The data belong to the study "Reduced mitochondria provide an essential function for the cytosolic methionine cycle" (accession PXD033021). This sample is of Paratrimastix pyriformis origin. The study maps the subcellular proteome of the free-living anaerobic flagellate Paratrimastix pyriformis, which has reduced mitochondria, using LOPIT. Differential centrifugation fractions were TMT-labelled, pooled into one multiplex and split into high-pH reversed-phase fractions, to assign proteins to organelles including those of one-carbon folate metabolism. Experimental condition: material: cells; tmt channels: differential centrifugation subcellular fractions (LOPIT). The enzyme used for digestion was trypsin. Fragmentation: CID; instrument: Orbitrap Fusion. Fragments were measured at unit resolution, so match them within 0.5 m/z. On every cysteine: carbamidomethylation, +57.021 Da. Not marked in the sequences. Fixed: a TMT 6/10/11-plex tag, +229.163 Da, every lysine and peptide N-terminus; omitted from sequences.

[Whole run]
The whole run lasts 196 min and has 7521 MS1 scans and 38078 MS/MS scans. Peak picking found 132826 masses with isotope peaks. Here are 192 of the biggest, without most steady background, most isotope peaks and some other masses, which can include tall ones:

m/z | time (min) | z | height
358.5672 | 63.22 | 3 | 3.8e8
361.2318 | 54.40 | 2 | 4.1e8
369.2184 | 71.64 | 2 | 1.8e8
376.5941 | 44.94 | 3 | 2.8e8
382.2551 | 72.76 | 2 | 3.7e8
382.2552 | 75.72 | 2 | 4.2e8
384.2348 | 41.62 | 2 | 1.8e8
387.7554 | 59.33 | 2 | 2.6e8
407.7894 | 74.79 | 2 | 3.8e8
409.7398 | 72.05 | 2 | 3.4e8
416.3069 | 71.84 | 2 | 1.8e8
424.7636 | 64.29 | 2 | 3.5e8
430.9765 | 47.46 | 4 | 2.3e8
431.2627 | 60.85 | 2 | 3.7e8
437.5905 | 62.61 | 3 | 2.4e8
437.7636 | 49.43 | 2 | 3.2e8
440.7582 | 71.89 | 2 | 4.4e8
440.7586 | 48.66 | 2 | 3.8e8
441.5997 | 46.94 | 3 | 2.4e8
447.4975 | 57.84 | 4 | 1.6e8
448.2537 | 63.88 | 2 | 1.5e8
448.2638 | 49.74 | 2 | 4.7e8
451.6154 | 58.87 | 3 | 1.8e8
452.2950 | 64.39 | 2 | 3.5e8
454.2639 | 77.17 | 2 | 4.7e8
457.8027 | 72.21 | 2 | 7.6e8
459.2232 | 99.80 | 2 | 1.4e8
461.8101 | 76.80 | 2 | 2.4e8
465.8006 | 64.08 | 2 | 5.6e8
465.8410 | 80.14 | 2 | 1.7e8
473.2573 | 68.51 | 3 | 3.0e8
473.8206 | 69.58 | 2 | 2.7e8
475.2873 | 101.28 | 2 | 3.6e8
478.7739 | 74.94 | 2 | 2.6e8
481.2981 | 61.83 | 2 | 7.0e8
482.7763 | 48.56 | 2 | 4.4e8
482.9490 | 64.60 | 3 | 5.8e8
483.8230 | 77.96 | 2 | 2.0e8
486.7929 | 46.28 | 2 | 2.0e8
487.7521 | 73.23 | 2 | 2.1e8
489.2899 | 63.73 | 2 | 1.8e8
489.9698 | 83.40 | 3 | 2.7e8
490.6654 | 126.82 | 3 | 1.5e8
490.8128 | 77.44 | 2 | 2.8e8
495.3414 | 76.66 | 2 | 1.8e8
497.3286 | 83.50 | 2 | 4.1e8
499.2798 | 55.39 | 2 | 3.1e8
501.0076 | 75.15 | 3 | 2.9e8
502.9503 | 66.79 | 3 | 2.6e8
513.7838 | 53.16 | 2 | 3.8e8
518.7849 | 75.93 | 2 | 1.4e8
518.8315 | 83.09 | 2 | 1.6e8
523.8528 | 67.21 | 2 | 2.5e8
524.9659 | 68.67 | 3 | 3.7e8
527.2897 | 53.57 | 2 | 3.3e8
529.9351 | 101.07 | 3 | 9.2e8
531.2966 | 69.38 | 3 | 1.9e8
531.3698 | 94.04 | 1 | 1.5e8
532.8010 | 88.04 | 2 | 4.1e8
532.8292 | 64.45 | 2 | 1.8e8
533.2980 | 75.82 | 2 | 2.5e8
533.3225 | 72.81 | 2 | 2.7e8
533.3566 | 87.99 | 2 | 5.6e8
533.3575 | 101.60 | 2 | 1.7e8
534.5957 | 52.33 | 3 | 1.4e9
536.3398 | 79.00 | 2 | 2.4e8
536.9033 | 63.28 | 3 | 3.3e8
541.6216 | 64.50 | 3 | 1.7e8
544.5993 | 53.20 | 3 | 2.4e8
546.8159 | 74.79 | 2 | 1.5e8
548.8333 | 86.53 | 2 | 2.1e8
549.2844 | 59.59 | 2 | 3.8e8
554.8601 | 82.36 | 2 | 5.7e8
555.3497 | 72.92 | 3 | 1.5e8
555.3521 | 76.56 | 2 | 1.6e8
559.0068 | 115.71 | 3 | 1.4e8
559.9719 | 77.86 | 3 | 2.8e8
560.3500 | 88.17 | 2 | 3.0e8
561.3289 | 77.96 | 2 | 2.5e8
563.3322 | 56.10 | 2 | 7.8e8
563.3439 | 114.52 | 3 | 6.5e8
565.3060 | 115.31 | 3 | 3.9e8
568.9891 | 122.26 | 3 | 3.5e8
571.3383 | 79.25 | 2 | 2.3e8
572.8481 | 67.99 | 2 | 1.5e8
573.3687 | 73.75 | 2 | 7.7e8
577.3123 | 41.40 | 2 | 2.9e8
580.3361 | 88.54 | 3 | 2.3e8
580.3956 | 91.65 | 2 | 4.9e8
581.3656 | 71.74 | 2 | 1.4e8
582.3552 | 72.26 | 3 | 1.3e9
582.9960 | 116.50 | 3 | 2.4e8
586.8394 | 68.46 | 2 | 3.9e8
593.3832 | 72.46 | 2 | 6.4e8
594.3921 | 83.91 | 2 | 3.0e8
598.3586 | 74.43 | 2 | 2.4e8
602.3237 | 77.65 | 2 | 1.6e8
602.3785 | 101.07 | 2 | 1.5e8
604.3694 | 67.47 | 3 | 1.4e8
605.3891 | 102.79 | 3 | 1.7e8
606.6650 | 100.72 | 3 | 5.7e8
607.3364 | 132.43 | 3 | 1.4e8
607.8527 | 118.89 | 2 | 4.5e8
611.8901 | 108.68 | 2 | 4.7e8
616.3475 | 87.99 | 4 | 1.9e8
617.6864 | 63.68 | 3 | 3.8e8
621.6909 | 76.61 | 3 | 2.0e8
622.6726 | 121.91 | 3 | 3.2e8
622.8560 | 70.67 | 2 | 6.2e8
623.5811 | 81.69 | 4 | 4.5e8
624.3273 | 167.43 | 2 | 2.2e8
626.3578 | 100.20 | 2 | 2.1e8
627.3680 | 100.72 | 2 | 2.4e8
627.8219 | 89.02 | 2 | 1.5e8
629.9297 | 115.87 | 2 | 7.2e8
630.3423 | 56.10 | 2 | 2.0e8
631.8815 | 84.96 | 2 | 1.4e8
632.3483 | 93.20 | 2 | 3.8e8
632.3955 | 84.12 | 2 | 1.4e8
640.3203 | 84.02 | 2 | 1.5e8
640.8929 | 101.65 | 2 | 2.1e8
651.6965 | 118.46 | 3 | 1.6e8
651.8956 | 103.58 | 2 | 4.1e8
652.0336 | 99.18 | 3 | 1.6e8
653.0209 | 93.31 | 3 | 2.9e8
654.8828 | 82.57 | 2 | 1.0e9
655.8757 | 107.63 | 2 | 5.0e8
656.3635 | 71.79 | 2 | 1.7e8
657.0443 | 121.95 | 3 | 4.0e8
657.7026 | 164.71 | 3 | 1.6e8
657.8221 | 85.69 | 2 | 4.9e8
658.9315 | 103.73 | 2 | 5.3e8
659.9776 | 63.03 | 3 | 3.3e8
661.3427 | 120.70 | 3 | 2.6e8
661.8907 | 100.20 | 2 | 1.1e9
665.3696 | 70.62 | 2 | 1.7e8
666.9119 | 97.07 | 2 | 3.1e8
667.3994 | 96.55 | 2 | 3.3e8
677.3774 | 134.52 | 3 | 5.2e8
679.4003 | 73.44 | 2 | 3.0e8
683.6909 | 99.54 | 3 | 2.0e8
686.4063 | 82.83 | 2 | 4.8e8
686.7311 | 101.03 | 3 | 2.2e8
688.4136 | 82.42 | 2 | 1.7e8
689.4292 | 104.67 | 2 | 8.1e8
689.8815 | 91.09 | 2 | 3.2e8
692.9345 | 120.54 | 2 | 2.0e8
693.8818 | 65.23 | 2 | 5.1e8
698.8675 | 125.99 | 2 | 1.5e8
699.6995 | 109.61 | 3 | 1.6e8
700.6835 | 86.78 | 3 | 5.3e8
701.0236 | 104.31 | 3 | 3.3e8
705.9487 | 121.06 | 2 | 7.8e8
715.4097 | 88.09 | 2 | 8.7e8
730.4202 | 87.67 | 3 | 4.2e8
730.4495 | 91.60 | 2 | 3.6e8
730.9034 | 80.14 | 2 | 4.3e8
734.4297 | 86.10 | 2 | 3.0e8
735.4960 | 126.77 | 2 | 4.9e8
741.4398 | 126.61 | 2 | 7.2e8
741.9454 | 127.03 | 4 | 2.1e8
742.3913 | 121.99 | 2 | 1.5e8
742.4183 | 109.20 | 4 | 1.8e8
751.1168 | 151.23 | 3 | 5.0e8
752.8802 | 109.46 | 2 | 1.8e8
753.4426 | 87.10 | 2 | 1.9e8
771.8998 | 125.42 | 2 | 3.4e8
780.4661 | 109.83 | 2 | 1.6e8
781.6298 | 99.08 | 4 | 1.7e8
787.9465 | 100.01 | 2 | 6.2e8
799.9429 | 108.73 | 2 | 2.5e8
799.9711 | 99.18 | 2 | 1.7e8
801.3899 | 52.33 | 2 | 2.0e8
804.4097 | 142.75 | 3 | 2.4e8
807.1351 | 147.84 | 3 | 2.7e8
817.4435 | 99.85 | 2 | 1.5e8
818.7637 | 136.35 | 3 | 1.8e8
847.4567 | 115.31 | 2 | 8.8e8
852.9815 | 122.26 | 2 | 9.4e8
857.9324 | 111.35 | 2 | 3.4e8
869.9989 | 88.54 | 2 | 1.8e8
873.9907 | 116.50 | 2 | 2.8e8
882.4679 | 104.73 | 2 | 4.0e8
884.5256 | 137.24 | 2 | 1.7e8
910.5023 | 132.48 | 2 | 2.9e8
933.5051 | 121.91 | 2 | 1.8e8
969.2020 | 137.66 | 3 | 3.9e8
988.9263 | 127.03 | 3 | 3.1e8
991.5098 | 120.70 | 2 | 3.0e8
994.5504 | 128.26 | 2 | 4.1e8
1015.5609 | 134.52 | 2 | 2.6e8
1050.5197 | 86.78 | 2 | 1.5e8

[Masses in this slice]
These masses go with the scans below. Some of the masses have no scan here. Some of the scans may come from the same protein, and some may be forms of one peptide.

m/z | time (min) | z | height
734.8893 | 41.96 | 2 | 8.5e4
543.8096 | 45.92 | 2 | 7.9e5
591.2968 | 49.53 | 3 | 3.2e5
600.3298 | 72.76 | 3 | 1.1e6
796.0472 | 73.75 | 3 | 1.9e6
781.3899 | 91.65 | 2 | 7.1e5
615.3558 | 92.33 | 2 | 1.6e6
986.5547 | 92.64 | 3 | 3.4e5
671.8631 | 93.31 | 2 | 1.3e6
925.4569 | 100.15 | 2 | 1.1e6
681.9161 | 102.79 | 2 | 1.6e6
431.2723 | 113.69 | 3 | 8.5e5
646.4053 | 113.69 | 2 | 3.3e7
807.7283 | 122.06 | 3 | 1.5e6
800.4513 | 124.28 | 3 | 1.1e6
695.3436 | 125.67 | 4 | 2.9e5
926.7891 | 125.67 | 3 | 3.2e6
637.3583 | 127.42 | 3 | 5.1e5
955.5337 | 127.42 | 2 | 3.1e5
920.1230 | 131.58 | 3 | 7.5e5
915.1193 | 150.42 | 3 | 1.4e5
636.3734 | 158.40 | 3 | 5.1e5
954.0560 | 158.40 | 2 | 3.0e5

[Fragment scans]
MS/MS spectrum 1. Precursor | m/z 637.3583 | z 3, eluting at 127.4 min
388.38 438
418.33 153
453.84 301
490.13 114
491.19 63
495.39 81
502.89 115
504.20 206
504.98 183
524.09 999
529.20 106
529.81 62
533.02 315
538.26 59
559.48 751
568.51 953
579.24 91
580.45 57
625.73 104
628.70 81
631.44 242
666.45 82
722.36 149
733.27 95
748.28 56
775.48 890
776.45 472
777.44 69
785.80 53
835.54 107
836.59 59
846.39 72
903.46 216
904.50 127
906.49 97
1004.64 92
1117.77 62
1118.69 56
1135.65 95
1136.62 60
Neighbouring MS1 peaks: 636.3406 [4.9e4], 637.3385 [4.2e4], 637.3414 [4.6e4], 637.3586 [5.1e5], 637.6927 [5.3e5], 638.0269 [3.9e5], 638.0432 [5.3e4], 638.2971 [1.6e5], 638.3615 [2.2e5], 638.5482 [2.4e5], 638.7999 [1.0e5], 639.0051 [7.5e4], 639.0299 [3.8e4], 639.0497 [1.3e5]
Possible identities:
- SLEYLATGAPVYGLAR - 0.99
From: AAA ATPase midasin (PAPYR_4090, A0ABQ8UKG5)
Ion assignments:
388.38 438 y7 2+
418.33 153 b5 2+
453.84 301 b6 2+
490.13 114 n/a
491.19 63 n/a
495.39 81 n/a
502.89 115 y10 2+
504.20 206 n/a
504.98 183 n/a
524.09 999 b8-H2O 2+
529.20 106 n/a
529.81 62 n/a
533.02 315 b8 2+
538.26 59 y11 2+
559.48 751 b3 or b9-H2O 2+
568.51 953 b9 2+
579.24 91 y5
580.45 57 n/a
625.73 104 n/a
628.70 81 n/a
631.44 242 precursor-H2O 3+
666.45 82 b11 2+
722.36 149 b4
733.27 95 n/a
748.28 56 b12 2+
775.48 890 y7
776.45 472 n/a
777.44 69 n/a
785.80 53 n/a
835.54 107 b5
836.59 59 b5 isotope
846.39 72 y8
903.46 216 y9
904.50 127 y9 isotope
906.49 97 b6
1004.64 92 y10
1117.77 62 b9-H2O
1118.69 56 n/a
1135.65 95 b9
1136.62 60 b9 isotope

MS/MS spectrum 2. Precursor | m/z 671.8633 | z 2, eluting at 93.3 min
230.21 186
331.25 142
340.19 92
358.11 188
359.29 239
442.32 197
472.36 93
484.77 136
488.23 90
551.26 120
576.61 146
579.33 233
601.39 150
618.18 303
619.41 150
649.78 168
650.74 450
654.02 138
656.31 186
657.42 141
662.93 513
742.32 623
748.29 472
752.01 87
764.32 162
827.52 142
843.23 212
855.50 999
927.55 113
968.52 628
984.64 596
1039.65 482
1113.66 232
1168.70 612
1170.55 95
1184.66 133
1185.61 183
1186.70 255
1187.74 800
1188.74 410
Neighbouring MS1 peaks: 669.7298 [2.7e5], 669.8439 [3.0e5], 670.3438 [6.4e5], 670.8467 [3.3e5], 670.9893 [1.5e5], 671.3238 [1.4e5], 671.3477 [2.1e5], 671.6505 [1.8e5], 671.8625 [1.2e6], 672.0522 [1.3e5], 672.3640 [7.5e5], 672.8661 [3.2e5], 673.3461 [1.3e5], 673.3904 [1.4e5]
Possible identities:
- EGYYLLAER - 0.99
From: AAA ATPase midasin (PAPYR_4090, A0ABQ8UKG5)
Ion assignments:
230.21 186 n/a
331.25 142 a1
340.19 92 n/a
358.11 188 n/a
359.29 239 b1
442.32 197 n/a
472.36 93 n/a
484.77 136 n/a
488.23 90 y4
551.26 120 a3
576.61 146 n/a
579.33 233 b3
601.39 150 y5
618.18 303 n/a
619.41 150 n/a
649.78 168 n/a
650.74 450 n/a
654.02 138 n/a
656.31 186 n/a
657.42 141 n/a
662.93 513 precursor-H2O 2+
742.32 623 b4
748.29 472 n/a
752.01 87 n/a
764.32 162 y6
827.52 142 a5
843.23 212 n/a
855.50 999 b5
927.55 113 y7
968.52 628 b6
984.64 596 y8
1039.65 482 b7
1113.66 232 n/a
1168.70 612 b8
1170.55 95 n/a
1184.66 133 n/a
1185.61 183 n/a
1186.70 255 n/a
1187.74 800 n/a
1188.74 410 n/a

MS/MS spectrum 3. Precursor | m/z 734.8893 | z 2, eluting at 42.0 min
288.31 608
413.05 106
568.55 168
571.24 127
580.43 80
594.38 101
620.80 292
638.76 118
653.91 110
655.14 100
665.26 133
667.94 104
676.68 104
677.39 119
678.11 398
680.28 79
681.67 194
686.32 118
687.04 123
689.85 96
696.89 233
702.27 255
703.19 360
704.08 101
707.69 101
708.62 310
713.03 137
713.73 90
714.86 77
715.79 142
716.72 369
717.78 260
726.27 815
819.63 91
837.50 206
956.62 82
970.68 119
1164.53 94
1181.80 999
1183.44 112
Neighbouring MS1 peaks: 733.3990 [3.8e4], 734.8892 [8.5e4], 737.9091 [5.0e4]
Possible identities:
- INNHEQTDLR - 0.45
- something unlisted - 0.55
From: AAA ATPase midasin (PAPYR_4090, A0ABQ8UKG5), if the peptide is right
Ion assignments:
288.31 608 y2
413.05 106 n/a
568.55 168 n/a
571.24 127 b3
580.43 80 n/a
594.38 101 n/a
620.80 292 n/a
638.76 118 n/a
653.91 110 n/a
655.14 100 n/a
665.26 133 n/a
667.94 104 n/a
676.68 104 n/a
677.39 119 n/a
678.11 398 n/a
680.28 79 a4
681.67 194 n/a
686.32 118 n/a
687.04 123 n/a
689.85 96 n/a
696.89 233 n/a
702.27 255 n/a
703.19 360 n/a
704.08 101 n/a
707.69 101 n/a
708.62 310 b4
713.03 137 n/a
713.73 90 n/a
714.86 77 n/a
715.79 142 n/a
716.72 369 n/a
717.78 260 n/a
726.27 815 precursor-H2O 2+
819.63 91 b5-H2O
837.50 206 b5
956.62 82 n/a
970.68 119 n/a
1164.53 94 b8-NH3
1181.80 999 b8
1183.44 112 n/a

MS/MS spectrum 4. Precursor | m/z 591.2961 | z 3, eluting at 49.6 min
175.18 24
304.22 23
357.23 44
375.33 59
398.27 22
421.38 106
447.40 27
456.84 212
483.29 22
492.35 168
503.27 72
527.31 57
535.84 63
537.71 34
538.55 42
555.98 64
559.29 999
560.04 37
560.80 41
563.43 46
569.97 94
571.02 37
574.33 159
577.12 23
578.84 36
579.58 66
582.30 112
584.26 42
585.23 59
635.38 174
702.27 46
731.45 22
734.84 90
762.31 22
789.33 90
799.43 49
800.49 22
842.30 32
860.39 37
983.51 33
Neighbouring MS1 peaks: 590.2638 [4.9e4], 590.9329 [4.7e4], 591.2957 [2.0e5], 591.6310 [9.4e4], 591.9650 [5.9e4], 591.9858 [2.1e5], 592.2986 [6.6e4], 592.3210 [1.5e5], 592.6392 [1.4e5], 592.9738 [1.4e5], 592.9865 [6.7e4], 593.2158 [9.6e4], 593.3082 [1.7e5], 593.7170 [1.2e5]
Possible identities:
- PAEGEQAASQAQAER - 0.99
From: AAA ATPase midasin (PAPYR_4090, A0ABQ8UKG5)
Ion assignments:
175.18 24 y1
304.22 23 y2
357.23 44 n/a
375.33 59 y3
398.27 22 b2
421.38 106 b6 2+
447.40 27 n/a
456.84 212 b7 2+
483.29 22 b8-H2O 2+
492.35 168 b8 2+
503.27 72 y4
527.31 57 b3
535.84 63 b9 2+
537.71 34 n/a
538.55 42 n/a
555.98 64 n/a
559.29 999 n/a
560.04 37 n/a
560.80 41 n/a
563.43 46 n/a
569.97 94 n/a
571.02 37 n/a
574.33 159 y5
577.12 23 n/a
578.84 36 n/a
579.58 66 n/a
582.30 112 n/a
584.26 42 b4
585.23 59 n/a
635.38 174 b11 2+
702.27 46 y6
731.45 22 n/a
734.84 90 b13 2+
762.31 22 n/a
789.33 90 y7
799.43 49 b14 2+
800.49 22 n/a
842.30 32 n/a
860.39 37 y8
983.51 33 b8

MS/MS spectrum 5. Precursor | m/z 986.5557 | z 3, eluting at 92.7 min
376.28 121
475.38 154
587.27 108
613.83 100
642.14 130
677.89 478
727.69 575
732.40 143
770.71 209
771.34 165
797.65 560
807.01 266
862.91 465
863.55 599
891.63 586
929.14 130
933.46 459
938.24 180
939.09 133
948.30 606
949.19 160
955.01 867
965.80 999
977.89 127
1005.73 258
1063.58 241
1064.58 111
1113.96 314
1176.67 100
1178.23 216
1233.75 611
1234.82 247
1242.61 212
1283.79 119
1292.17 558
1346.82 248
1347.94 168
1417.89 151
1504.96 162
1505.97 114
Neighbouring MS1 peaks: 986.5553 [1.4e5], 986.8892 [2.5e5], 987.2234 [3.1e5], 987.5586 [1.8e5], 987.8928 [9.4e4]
Possible identities:
- KPAAQAGGSGAVSALGLDSEEQVK - 0.99
From: AAA ATPase midasin (PAPYR_4090, A0ABQ8UKG5)
Ion assignments:
376.28 121 y1
475.38 154 y2
587.27 108 b1
613.83 100 b9 2+
642.14 130 n/a
677.89 478 b11 2+
727.69 575 b12 2+ or a3
732.40 143 y4
770.71 209 n/a
771.34 165 b13 2+
797.65 560 b14-H2O 2+
807.01 266 n/a
862.91 465 b15 2+
863.55 599 n/a
891.63 586 b16 2+
929.14 130 n/a
933.46 459 n/a
938.24 180 n/a
939.09 133 n/a
948.30 606 b17 2+
949.19 160 n/a
955.01 867 n/a
965.80 999 n/a
977.89 127 n/a
1005.73 258 b18 2+
1063.58 241 y7
1064.58 111 y7 isotope
1113.96 314 b20 2+
1176.67 100 y8
1178.23 216 b21 2+
1233.75 611 y9
1234.82 247 y9 isotope
1242.61 212 b22 2+
1283.79 119 b10
1292.17 558 b23 2+
1346.82 248 y10
1347.94 168 y10 isotope
1417.89 151 y11
1504.96 162 y12
1505.97 114 y12 isotope

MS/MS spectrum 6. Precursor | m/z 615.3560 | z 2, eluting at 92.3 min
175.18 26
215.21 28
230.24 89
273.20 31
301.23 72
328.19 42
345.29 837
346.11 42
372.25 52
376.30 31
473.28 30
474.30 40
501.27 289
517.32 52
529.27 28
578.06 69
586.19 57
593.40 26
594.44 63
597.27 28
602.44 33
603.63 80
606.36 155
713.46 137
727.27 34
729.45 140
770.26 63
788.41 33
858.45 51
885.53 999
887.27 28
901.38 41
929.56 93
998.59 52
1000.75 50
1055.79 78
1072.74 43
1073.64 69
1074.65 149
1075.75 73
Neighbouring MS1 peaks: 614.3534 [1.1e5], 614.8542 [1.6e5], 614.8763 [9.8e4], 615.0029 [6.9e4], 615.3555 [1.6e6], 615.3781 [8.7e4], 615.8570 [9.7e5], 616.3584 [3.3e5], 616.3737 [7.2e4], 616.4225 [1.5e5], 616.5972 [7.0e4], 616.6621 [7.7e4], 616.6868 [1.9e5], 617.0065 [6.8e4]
Possible identities:
- AAELVGDLGR - 0.99
From: AAA ATPase midasin (PAPYR_4090, A0ABQ8UKG5)
Ion assignments:
175.18 26 y1
215.21 28 y2-NH3
230.24 89 n/a
273.20 31 a1
301.23 72 b1
328.19 42 y3-NH3
345.29 837 y3
346.11 42 n/a
372.25 52 b2
376.30 31 n/a
473.28 30 a3
474.30 40 n/a
501.27 289 b3
517.32 52 y5
529.27 28 n/a
578.06 69 n/a
586.19 57 n/a
593.40 26 n/a
594.44 63 n/a
597.27 28 n/a
602.44 33 n/a
603.63 80 n/a
606.36 155 precursor-H2O 2+
713.46 137 b5
727.27 34 n/a
729.45 140 y7
770.26 63 n/a
788.41 33 n/a
858.45 51 y8
885.53 999 b7
887.27 28 n/a
901.38 41 n/a
929.56 93 y9
998.59 52 b8
1000.75 50 n/a
1055.79 78 n/a
1072.74 43 n/a
1073.64 69 n/a
1074.65 149 n/a
1075.75 73 n/a

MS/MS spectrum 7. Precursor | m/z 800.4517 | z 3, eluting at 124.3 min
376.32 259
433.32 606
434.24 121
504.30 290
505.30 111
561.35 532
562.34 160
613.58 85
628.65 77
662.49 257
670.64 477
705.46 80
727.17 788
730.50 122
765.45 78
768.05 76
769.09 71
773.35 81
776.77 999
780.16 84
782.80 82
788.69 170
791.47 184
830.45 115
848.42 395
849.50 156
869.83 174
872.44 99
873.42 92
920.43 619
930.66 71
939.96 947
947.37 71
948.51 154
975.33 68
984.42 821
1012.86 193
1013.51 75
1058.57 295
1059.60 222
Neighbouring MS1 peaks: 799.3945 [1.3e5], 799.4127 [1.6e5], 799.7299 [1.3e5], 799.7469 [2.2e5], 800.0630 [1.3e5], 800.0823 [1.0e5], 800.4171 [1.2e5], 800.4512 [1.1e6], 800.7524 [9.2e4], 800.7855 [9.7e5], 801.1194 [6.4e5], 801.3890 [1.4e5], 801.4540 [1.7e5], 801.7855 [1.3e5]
Possible identities:
- LAGCVAAGEPALLVGETGAGK - 0.99
From: AAA ATPase midasin (PAPYR_4090, A0ABQ8UKG5)
Ion assignments:
376.32 259 y1
433.32 606 y2
434.24 121 y2 isotope
504.30 290 y3
505.30 111 y3 isotope
561.35 532 y4
562.34 160 y4 isotope
613.58 85 n/a
628.65 77 n/a
662.49 257 y5
670.64 477 b12 2+
705.46 80 n/a
727.17 788 b13 2+
730.50 122 b5
765.45 78 n/a
768.05 76 n/a
769.09 71 n/a
773.35 81 n/a
776.77 999 b14 2+
780.16 84 n/a
782.80 82 n/a
788.69 170 n/a
791.47 184 y6
830.45 115 y7-H2O
848.42 395 y7
849.50 156 y7 isotope
869.83 174 b16 2+
872.44 99 b7
873.42 92 n/a
920.43 619 b17 2+
930.66 71 y8-NH3
939.96 947 n/a
947.37 71 n/a
948.51 154 b18 2+
975.33 68 b19-H2O 2+
984.42 821 b19 2+
1012.86 193 b20 2+
1013.51 75 n/a
1058.57 295 b9
1059.60 222 b9 isotope

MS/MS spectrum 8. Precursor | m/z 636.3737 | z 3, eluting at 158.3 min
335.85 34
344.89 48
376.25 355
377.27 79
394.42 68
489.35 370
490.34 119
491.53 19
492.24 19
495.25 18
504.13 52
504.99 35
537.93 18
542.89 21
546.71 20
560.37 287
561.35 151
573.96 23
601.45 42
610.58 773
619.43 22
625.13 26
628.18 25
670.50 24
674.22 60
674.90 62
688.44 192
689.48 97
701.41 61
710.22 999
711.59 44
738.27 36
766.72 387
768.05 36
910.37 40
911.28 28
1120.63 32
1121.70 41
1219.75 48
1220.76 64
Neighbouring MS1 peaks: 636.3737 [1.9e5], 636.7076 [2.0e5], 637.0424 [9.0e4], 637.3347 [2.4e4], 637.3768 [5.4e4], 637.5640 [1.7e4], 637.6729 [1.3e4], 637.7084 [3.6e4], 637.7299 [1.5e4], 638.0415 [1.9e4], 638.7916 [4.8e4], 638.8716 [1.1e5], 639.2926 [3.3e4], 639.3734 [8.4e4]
Possible identities:
- FDFVDGPLVQALK - 0.99
From: AAA ATPase midasin (PAPYR_4090, A0ABQ8UKG5)
Ion assignments:
335.85 34 n/a
344.89 48 y4 2+
376.25 355 y1
377.27 79 b1
394.42 68 y5 2+
489.35 370 y2
490.34 119 y2 isotope
491.53 19 n/a
492.24 19 b2
495.25 18 n/a
504.13 52 n/a
504.99 35 n/a
537.93 18 n/a
542.89 21 n/a
546.71 20 n/a
560.37 287 y3
561.35 151 n/a
573.96 23 n/a
601.45 42 b9-H2O 2+
610.58 773 b9 2+
619.43 22 n/a
625.13 26 n/a
628.18 25 n/a
670.50 24 y4-H2O
674.22 60 n/a
674.90 62 n/a
688.44 192 y4
689.48 97 y4 isotope
701.41 61 n/a
710.22 999 b11 2+
711.59 44 n/a
738.27 36 b4
766.72 387 b12 2+
768.05 36 n/a
910.37 40 b6
911.28 28 b6 isotope
1120.63 32 b8
1121.70 41 n/a
1219.75 48 b9
1220.76 64 n/a

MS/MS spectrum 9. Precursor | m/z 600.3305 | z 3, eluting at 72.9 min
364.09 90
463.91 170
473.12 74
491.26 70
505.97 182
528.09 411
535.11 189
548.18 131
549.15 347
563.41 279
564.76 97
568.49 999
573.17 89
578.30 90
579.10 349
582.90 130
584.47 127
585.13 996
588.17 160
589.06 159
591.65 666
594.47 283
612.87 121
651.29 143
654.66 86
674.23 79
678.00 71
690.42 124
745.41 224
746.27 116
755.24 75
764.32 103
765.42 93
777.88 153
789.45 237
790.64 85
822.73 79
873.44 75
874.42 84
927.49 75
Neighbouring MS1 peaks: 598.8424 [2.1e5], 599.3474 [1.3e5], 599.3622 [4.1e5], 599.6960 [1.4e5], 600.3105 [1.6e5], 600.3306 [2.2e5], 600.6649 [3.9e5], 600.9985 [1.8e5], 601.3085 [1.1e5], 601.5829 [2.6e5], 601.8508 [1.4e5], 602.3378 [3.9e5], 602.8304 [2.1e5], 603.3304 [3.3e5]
Possible identities:
- FNQAVHQAVTVEAR - 0.99
From: AAA ATPase midasin (PAPYR_4090, A0ABQ8UKG5)
Ion assignments:
364.09 90 n/a
463.91 170 b6 2+
473.12 74 b2-H2O
491.26 70 b2
505.97 182 y9 2+
528.09 411 b7 2+
535.11 189 n/a
548.18 131 n/a
549.15 347 n/a
563.41 279 b8 2+
564.76 97 n/a
568.49 999 n/a
573.17 89 n/a
578.30 90 n/a
579.10 349 n/a
582.90 130 n/a
584.47 127 n/a
585.13 996 n/a
588.17 160 n/a
589.06 159 n/a
591.65 666 n/a
594.47 283 precursor-H2O 3+
612.87 121 b9 2+
651.29 143 n/a
654.66 86 n/a
674.23 79 y6
678.00 71 n/a
690.42 124 b4
745.41 224 y7
746.27 116 y7 isotope
755.24 75 n/a
764.32 103 n/a
765.42 93 n/a
777.88 153 b12 2+
789.45 237 b5
790.64 85 b5 isotope
822.73 79 n/a
873.44 75 y8
874.42 84 n/a
927.49 75 n/a

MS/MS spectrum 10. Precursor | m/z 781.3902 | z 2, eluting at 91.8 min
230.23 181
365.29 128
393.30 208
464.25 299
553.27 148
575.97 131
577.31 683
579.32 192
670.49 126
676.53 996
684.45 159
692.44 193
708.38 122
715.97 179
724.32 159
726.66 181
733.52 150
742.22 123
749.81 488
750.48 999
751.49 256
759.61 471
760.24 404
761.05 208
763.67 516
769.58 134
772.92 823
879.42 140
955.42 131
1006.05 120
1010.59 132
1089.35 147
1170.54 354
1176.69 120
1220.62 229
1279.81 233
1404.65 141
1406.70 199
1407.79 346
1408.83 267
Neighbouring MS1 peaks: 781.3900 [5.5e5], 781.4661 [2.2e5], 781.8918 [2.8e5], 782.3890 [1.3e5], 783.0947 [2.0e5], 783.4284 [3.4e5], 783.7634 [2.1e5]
Possible identities:
- YCMGLTYTPAR - 0.50
- something unlisted - 0.50
From: AAA ATPase midasin (PAPYR_4090, A0ABQ8UKG5), if the peptide is right
Ion assignments:
230.23 181 n/a
365.29 128 a1
393.30 208 b1
464.25 299 n/a
553.27 148 b2
575.97 131 n/a
577.31 683 n/a
579.32 192 n/a
670.49 126 n/a
676.53 996 n/a
684.45 159 b3
692.44 193 n/a
708.38 122 y6
715.97 179 n/a
724.32 159 n/a
726.66 181 n/a
733.52 150 n/a
742.22 123 n/a
749.81 488 n/a
750.48 999 n/a
751.49 256 n/a
759.61 471 n/a
760.24 404 n/a
761.05 208 n/a
763.67 516 n/a
769.58 134 n/a
772.92 823 n/a
879.42 140 n/a
955.42 131 b6
1006.05 120 n/a
1010.59 132 n/a
1089.35 147 n/a
1170.54 354 n/a
1176.69 120 n/a
1220.62 229 n/a
1279.81 233 n/a
1404.65 141 n/a
1406.70 199 n/a
1407.79 346 n/a
1408.83 267 n/a

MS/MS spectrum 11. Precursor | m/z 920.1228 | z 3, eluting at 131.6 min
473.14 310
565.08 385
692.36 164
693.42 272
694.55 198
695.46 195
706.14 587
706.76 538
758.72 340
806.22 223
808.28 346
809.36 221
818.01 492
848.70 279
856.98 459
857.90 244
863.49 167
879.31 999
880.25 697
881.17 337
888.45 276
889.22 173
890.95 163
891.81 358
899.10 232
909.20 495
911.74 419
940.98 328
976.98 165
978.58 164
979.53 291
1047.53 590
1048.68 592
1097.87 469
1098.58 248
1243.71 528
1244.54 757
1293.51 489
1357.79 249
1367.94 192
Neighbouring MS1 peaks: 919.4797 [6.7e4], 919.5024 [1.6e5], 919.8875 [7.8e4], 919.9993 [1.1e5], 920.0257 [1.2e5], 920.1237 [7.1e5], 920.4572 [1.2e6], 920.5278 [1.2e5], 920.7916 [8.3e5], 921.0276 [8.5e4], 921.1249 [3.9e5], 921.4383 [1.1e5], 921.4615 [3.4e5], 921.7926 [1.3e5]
Possible identities:
- YGDQWPAPVLNYM(ox)VANEQYVR - 0.90
From: Phospholipase B-like (PAPYR_2975, A0ABQ8UNI6)
Ion assignments:
473.14 310 n/a
565.08 385 y4 or b3
692.36 164 n/a
693.42 272 b4 or y11-NH3 2+
694.55 198 n/a
695.46 195 n/a
706.14 587 n/a
706.76 538 n/a
758.72 340 y12 2+
806.22 223 n/a
808.28 346 y6
809.36 221 y6 isotope
818.01 492 n/a
848.70 279 n/a
856.98 459 n/a
857.90 244 n/a
863.49 167 n/a
879.31 999 y7 or b5
880.25 697 n/a
881.17 337 n/a
888.45 276 n/a
889.22 173 n/a
890.95 163 b13 2+
891.81 358 y15 2+
899.10 232 n/a
909.20 495 n/a
911.74 419 n/a
940.98 328 n/a
976.98 165 n/a
978.58 164 y8
979.53 291 n/a
1047.53 590 b7
1048.68 592 n/a
1097.87 469 y18 2+ or b17 2+
1098.58 248 n/a
1243.71 528 n/a
1244.54 757 n/a
1293.51 489 n/a
1357.79 249 n/a
1367.94 192 n/a

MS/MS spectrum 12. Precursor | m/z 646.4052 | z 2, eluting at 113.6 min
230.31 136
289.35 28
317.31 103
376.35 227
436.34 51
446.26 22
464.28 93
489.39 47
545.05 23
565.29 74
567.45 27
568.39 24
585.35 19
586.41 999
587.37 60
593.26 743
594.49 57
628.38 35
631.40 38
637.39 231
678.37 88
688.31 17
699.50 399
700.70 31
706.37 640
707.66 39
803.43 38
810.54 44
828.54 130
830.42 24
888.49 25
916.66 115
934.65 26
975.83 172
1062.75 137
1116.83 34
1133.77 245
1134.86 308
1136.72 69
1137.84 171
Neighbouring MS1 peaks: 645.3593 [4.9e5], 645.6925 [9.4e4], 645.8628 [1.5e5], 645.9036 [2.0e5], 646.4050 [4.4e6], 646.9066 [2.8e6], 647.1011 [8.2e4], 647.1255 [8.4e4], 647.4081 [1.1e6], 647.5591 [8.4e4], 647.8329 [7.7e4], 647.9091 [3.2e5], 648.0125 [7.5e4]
Possible identities:
- SFELPLK - 0.99
From: Phospholipase B-like (PAPYR_2975, A0ABQ8UNI6)
Ion assignments:
230.31 136 n/a
289.35 28 a1
317.31 103 b1
376.35 227 y1
436.34 51 a2
446.26 22 b2-H2O
464.28 93 b2
489.39 47 y2
545.05 23 n/a
565.29 74 a3
567.45 27 n/a
568.39 24 n/a
585.35 19 n/a
586.41 999 y3
587.37 60 y3 isotope
593.26 743 b3
594.49 57 n/a
628.38 35 n/a
631.40 38 n/a
637.39 231 precursor-H2O 2+
678.37 88 a4
688.31 17 b4-H2O
699.50 399 y4
700.70 31 n/a
706.37 640 b4
707.66 39 n/a
803.43 38 b5
810.54 44 y5-H2O
828.54 130 y5
830.42 24 n/a
888.49 25 a6
916.66 115 b6
934.65 26 n/a
975.83 172 n/a
1062.75 137 n/a
1116.83 34 n/a
1133.77 245 n/a
1134.86 308 n/a
1136.72 69 n/a
1137.84 171 n/a

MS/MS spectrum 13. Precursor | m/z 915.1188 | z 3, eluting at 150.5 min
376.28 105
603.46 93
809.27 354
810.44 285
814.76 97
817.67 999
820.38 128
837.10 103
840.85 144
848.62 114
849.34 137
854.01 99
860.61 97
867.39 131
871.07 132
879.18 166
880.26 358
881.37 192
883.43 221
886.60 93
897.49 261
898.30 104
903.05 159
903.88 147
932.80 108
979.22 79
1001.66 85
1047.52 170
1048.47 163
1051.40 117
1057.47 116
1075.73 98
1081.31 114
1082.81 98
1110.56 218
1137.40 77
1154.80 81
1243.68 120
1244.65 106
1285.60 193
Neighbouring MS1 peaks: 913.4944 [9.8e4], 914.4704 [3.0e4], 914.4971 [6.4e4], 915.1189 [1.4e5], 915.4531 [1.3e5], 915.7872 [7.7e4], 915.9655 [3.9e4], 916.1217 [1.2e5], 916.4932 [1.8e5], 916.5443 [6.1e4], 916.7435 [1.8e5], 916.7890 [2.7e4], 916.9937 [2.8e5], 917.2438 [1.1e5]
Possible identities:
- YGDQWPAPVLNYMVANEQ(deam)YVR - 0.55
- YGDQWPAPVLNYMVAN(deam)EQYVR - 0.25
- something unlisted - 0.20
The site of the modification is ambiguous.
From: Phospholipase B-like (PAPYR_2975, A0ABQ8UNI6)
Ion assignments for the first candidate:
376.28 105 n/a
603.46 93 n/a
809.27 354 y6
810.44 285 n/a
814.76 97 n/a
817.67 999 b12 2+
820.38 128 n/a
837.10 103 n/a
840.85 144 n/a
848.62 114 n/a
849.34 137 y14 2+
854.01 99 n/a
860.61 97 n/a
867.39 131 n/a
871.07 132 n/a
879.18 166 b5
880.26 358 y7
881.37 192 y7 isotope
883.43 221 b13 2+
886.60 93 n/a
897.49 261 n/a
898.30 104 n/a
903.05 159 n/a
903.88 147 n/a
932.80 108 y16 2+ or b14 2+
979.22 79 y8
1001.66 85 n/a
1047.52 170 b7
1048.47 163 n/a
1051.40 117 n/a
1057.47 116 n/a
1075.73 98 n/a
1081.31 114 n/a
1082.81 98 n/a
1110.56 218 y9
1137.40 77 n/a
1154.80 81 n/a
1243.68 120 b9
1244.65 106 b9 isotope
1285.60 193 b20 2+

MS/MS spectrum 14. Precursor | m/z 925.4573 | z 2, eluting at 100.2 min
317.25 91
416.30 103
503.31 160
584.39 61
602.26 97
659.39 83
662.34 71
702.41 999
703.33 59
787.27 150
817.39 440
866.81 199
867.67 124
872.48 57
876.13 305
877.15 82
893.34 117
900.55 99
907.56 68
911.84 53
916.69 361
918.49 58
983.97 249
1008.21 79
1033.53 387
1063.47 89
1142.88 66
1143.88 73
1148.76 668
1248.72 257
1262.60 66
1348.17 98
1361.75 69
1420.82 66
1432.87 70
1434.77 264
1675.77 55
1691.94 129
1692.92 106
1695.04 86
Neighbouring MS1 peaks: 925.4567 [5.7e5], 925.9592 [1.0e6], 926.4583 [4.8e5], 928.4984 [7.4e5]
Possible identities:
- SVSVGQMDDGGVAWGR - 0.99
From: Phospholipase B-like (PAPYR_2975, A0ABQ8UNI6)
Ion assignments:
317.25 91 b1
416.30 103 b2
503.31 160 b3
584.39 61 b4-H2O
602.26 97 b4
659.39 83 b5
662.34 71 n/a
702.41 999 y7
703.33 59 y7 isotope
787.27 150 b6
817.39 440 y8
866.81 199 n/a
867.67 124 n/a
872.48 57 n/a
876.13 305 n/a
877.15 82 n/a
893.34 117 n/a
900.55 99 b7-H2O
907.56 68 n/a
911.84 53 n/a
916.69 361 precursor-H2O 2+
918.49 58 b7
983.97 249 n/a
1008.21 79 n/a
1033.53 387 b8
1063.47 89 y10
1142.88 66 n/a
1143.88 73 n/a
1148.76 668 b9
1248.72 257 y12
1262.60 66 b11
1348.17 98 n/a
1361.75 69 b12
1420.82 66 n/a
1432.87 70 b13
1434.77 264 y14
1675.77 55 b15
1691.94 129 n/a
1692.92 106 n/a
1695.04 86 n/a

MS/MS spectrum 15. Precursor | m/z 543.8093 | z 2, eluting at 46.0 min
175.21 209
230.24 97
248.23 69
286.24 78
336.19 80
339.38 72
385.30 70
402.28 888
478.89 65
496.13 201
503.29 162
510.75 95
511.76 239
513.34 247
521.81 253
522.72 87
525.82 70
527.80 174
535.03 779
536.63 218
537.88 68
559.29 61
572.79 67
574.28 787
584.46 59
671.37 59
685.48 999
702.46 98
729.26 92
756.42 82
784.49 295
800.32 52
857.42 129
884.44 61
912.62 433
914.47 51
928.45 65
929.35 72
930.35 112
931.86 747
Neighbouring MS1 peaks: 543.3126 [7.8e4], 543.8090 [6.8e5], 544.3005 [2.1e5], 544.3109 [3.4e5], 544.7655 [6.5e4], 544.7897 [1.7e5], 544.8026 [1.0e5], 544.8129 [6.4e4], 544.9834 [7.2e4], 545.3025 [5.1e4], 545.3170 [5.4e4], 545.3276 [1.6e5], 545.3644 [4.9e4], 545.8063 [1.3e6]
Possible identities:
- GDTAPLQR - 0.99
From: AAA ATPase midasin (PAPYR_4090, A0ABQ8UKG5)
Ion assignments:
175.21 209 y1
230.24 97 n/a
248.23 69 n/a
286.24 78 y2-NH3
336.19 80 n/a
339.38 72 n/a
385.30 70 b2-NH3
402.28 888 b2
478.89 65 n/a
496.13 201 n/a
503.29 162 b3
510.75 95 n/a
511.76 239 n/a
513.34 247 y4
521.81 253 n/a
522.72 87 n/a
525.82 70 n/a
527.80 174 n/a
535.03 779 precursor-H2O 2+
536.63 218 n/a
537.88 68 n/a
559.29 61 n/a
572.79 67 n/a
574.28 787 b4
584.46 59 y5
671.37 59 b5
685.48 999 y6
702.46 98 n/a
729.26 92 n/a
756.42 82 n/a
784.49 295 b6
800.32 52 n/a
857.42 129 n/a
884.44 61 n/a
912.62 433 b7
914.47 51 n/a
928.45 65 n/a
929.35 72 n/a
930.35 112 n/a
931.86 747 n/a

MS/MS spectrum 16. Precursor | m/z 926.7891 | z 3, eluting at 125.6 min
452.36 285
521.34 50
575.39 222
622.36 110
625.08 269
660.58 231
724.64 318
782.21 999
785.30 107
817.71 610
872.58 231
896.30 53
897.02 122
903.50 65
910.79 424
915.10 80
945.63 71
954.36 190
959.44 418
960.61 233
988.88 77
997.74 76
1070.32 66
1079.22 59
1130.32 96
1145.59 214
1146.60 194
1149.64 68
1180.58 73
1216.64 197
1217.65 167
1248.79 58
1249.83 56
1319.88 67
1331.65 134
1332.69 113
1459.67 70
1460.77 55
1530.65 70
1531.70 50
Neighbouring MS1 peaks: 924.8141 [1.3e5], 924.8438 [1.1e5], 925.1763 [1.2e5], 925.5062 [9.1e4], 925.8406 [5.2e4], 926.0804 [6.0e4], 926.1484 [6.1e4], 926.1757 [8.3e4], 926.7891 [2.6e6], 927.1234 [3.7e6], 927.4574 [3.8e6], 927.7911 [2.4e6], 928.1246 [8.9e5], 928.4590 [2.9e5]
Possible identities:
- RPGFTDVFVAQDAWSSYTTMNR - 0.99
From: Phospholipase B-like (PAPYR_2975, A0ABQ8UNI6)
Ion assignments:
452.36 285 b6 2+
521.34 50 y4
575.39 222 b8 2+
622.36 110 y5
625.08 269 b9 2+
660.58 231 b10 2+
724.64 318 b11 2+
782.21 999 b12 2+
785.30 107 y6
817.71 610 b13 2+
872.58 231 y7
896.30 53 n/a
897.02 122 n/a
903.50 65 b6
910.79 424 b14 2+
915.10 80 n/a
945.63 71 n/a
954.36 190 b15 2+
959.44 418 y8
960.61 233 y8 isotope
988.88 77 n/a
997.74 76 b16 2+
1070.32 66 b17-H2O 2+
1079.22 59 b17 2+
1130.32 96 n/a
1145.59 214 y9
1146.60 194 y9 isotope
1149.64 68 b8
1180.58 73 n/a
1216.64 197 y10
1217.65 167 y10 isotope
1248.79 58 b9
1249.83 56 b9 isotope
1319.88 67 b10
1331.65 134 y11
1332.69 113 y11 isotope
1459.67 70 y12
1460.77 55 y12 isotope
1530.65 70 y13
1531.70 50 y13 isotope

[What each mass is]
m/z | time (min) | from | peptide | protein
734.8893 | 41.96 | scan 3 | INNHEQTDLR (only a guess) | AAA ATPase midasin (A0ABQ8UKG5), if the peptide is right
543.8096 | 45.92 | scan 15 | GDTAPLQR | AAA ATPase midasin (A0ABQ8UKG5)
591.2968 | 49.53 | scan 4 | PAEGEQAASQAQAER | AAA ATPase midasin (A0ABQ8UKG5)
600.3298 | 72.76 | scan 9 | FNQAVHQAVTVEAR | AAA ATPase midasin (A0ABQ8UKG5)
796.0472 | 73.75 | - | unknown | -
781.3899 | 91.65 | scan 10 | YCMGLTYTPAR (only a guess) | AAA ATPase midasin (A0ABQ8UKG5), if the peptide is right
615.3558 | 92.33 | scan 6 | AAELVGDLGR | AAA ATPase midasin (A0ABQ8UKG5)
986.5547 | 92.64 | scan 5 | KPAAQAGGSGAVSALGLDSEEQVK | AAA ATPase midasin (A0ABQ8UKG5)
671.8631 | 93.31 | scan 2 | EGYYLLAER | AAA ATPase midasin (A0ABQ8UKG5)
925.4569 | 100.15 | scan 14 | SVSVGQMDDGGVAWGR | Phospholipase B-like (A0ABQ8UNI6)
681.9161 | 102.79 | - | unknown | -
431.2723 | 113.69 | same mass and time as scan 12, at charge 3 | SFELPLK | Phospholipase B-like (A0ABQ8UNI6)
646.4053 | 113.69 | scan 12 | SFELPLK | Phospholipase B-like (A0ABQ8UNI6)
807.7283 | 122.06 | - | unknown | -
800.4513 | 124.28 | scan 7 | LAGCVAAGEPALLVGETGAGK | AAA ATPase midasin (A0ABQ8UKG5)
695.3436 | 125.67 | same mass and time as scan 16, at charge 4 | RPGFTDVFVAQDAWSSYTTMNR | Phospholipase B-like (A0ABQ8UNI6)
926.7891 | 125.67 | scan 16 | RPGFTDVFVAQDAWSSYTTMNR | Phospholipase B-like (A0ABQ8UNI6)
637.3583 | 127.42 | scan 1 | SLEYLATGAPVYGLAR | AAA ATPase midasin (A0ABQ8UKG5)
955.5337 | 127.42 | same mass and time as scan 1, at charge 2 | SLEYLATGAPVYGLAR | AAA ATPase midasin (A0ABQ8UKG5)
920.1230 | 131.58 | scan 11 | YGDQWPAPVLNYM(ox)VANEQYVR | Phospholipase B-like (A0ABQ8UNI6)
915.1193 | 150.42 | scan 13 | YGDQWPAPVLNYMVANEQ(deam)YVR (site uncertain) | Phospholipase B-like (A0ABQ8UNI6)
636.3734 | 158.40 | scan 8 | FDFVDGPLVQALK | AAA ATPase midasin (A0ABQ8UKG5)
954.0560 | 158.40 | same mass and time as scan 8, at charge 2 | FDFVDGPLVQALK | AAA ATPase midasin (A0ABQ8UKG5)

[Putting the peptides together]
- Scans 1, 2, 4, 5, 6, 7, 8, 9 and 15: 9 peptides of AAA ATPase midasin (PAPYR_4090, A0ABQ8UKG5). These scans cover residues 639-659, 900-907, 1005-1020, 1174-1186, 1339-1347, 2117-2130, 3214-3223, 4601-4624 and 5890-5904 of its 7249 residues. Scans 3 and 10 may belong here too.
- Scans 11, 12, 13, 14 and 16: 4 peptides of Phospholipase B-like (PAPYR_2975, A0ABQ8UNI6). These scans cover residues 31-46, 107-127, 224-245 and 249-255 of its 619 residues.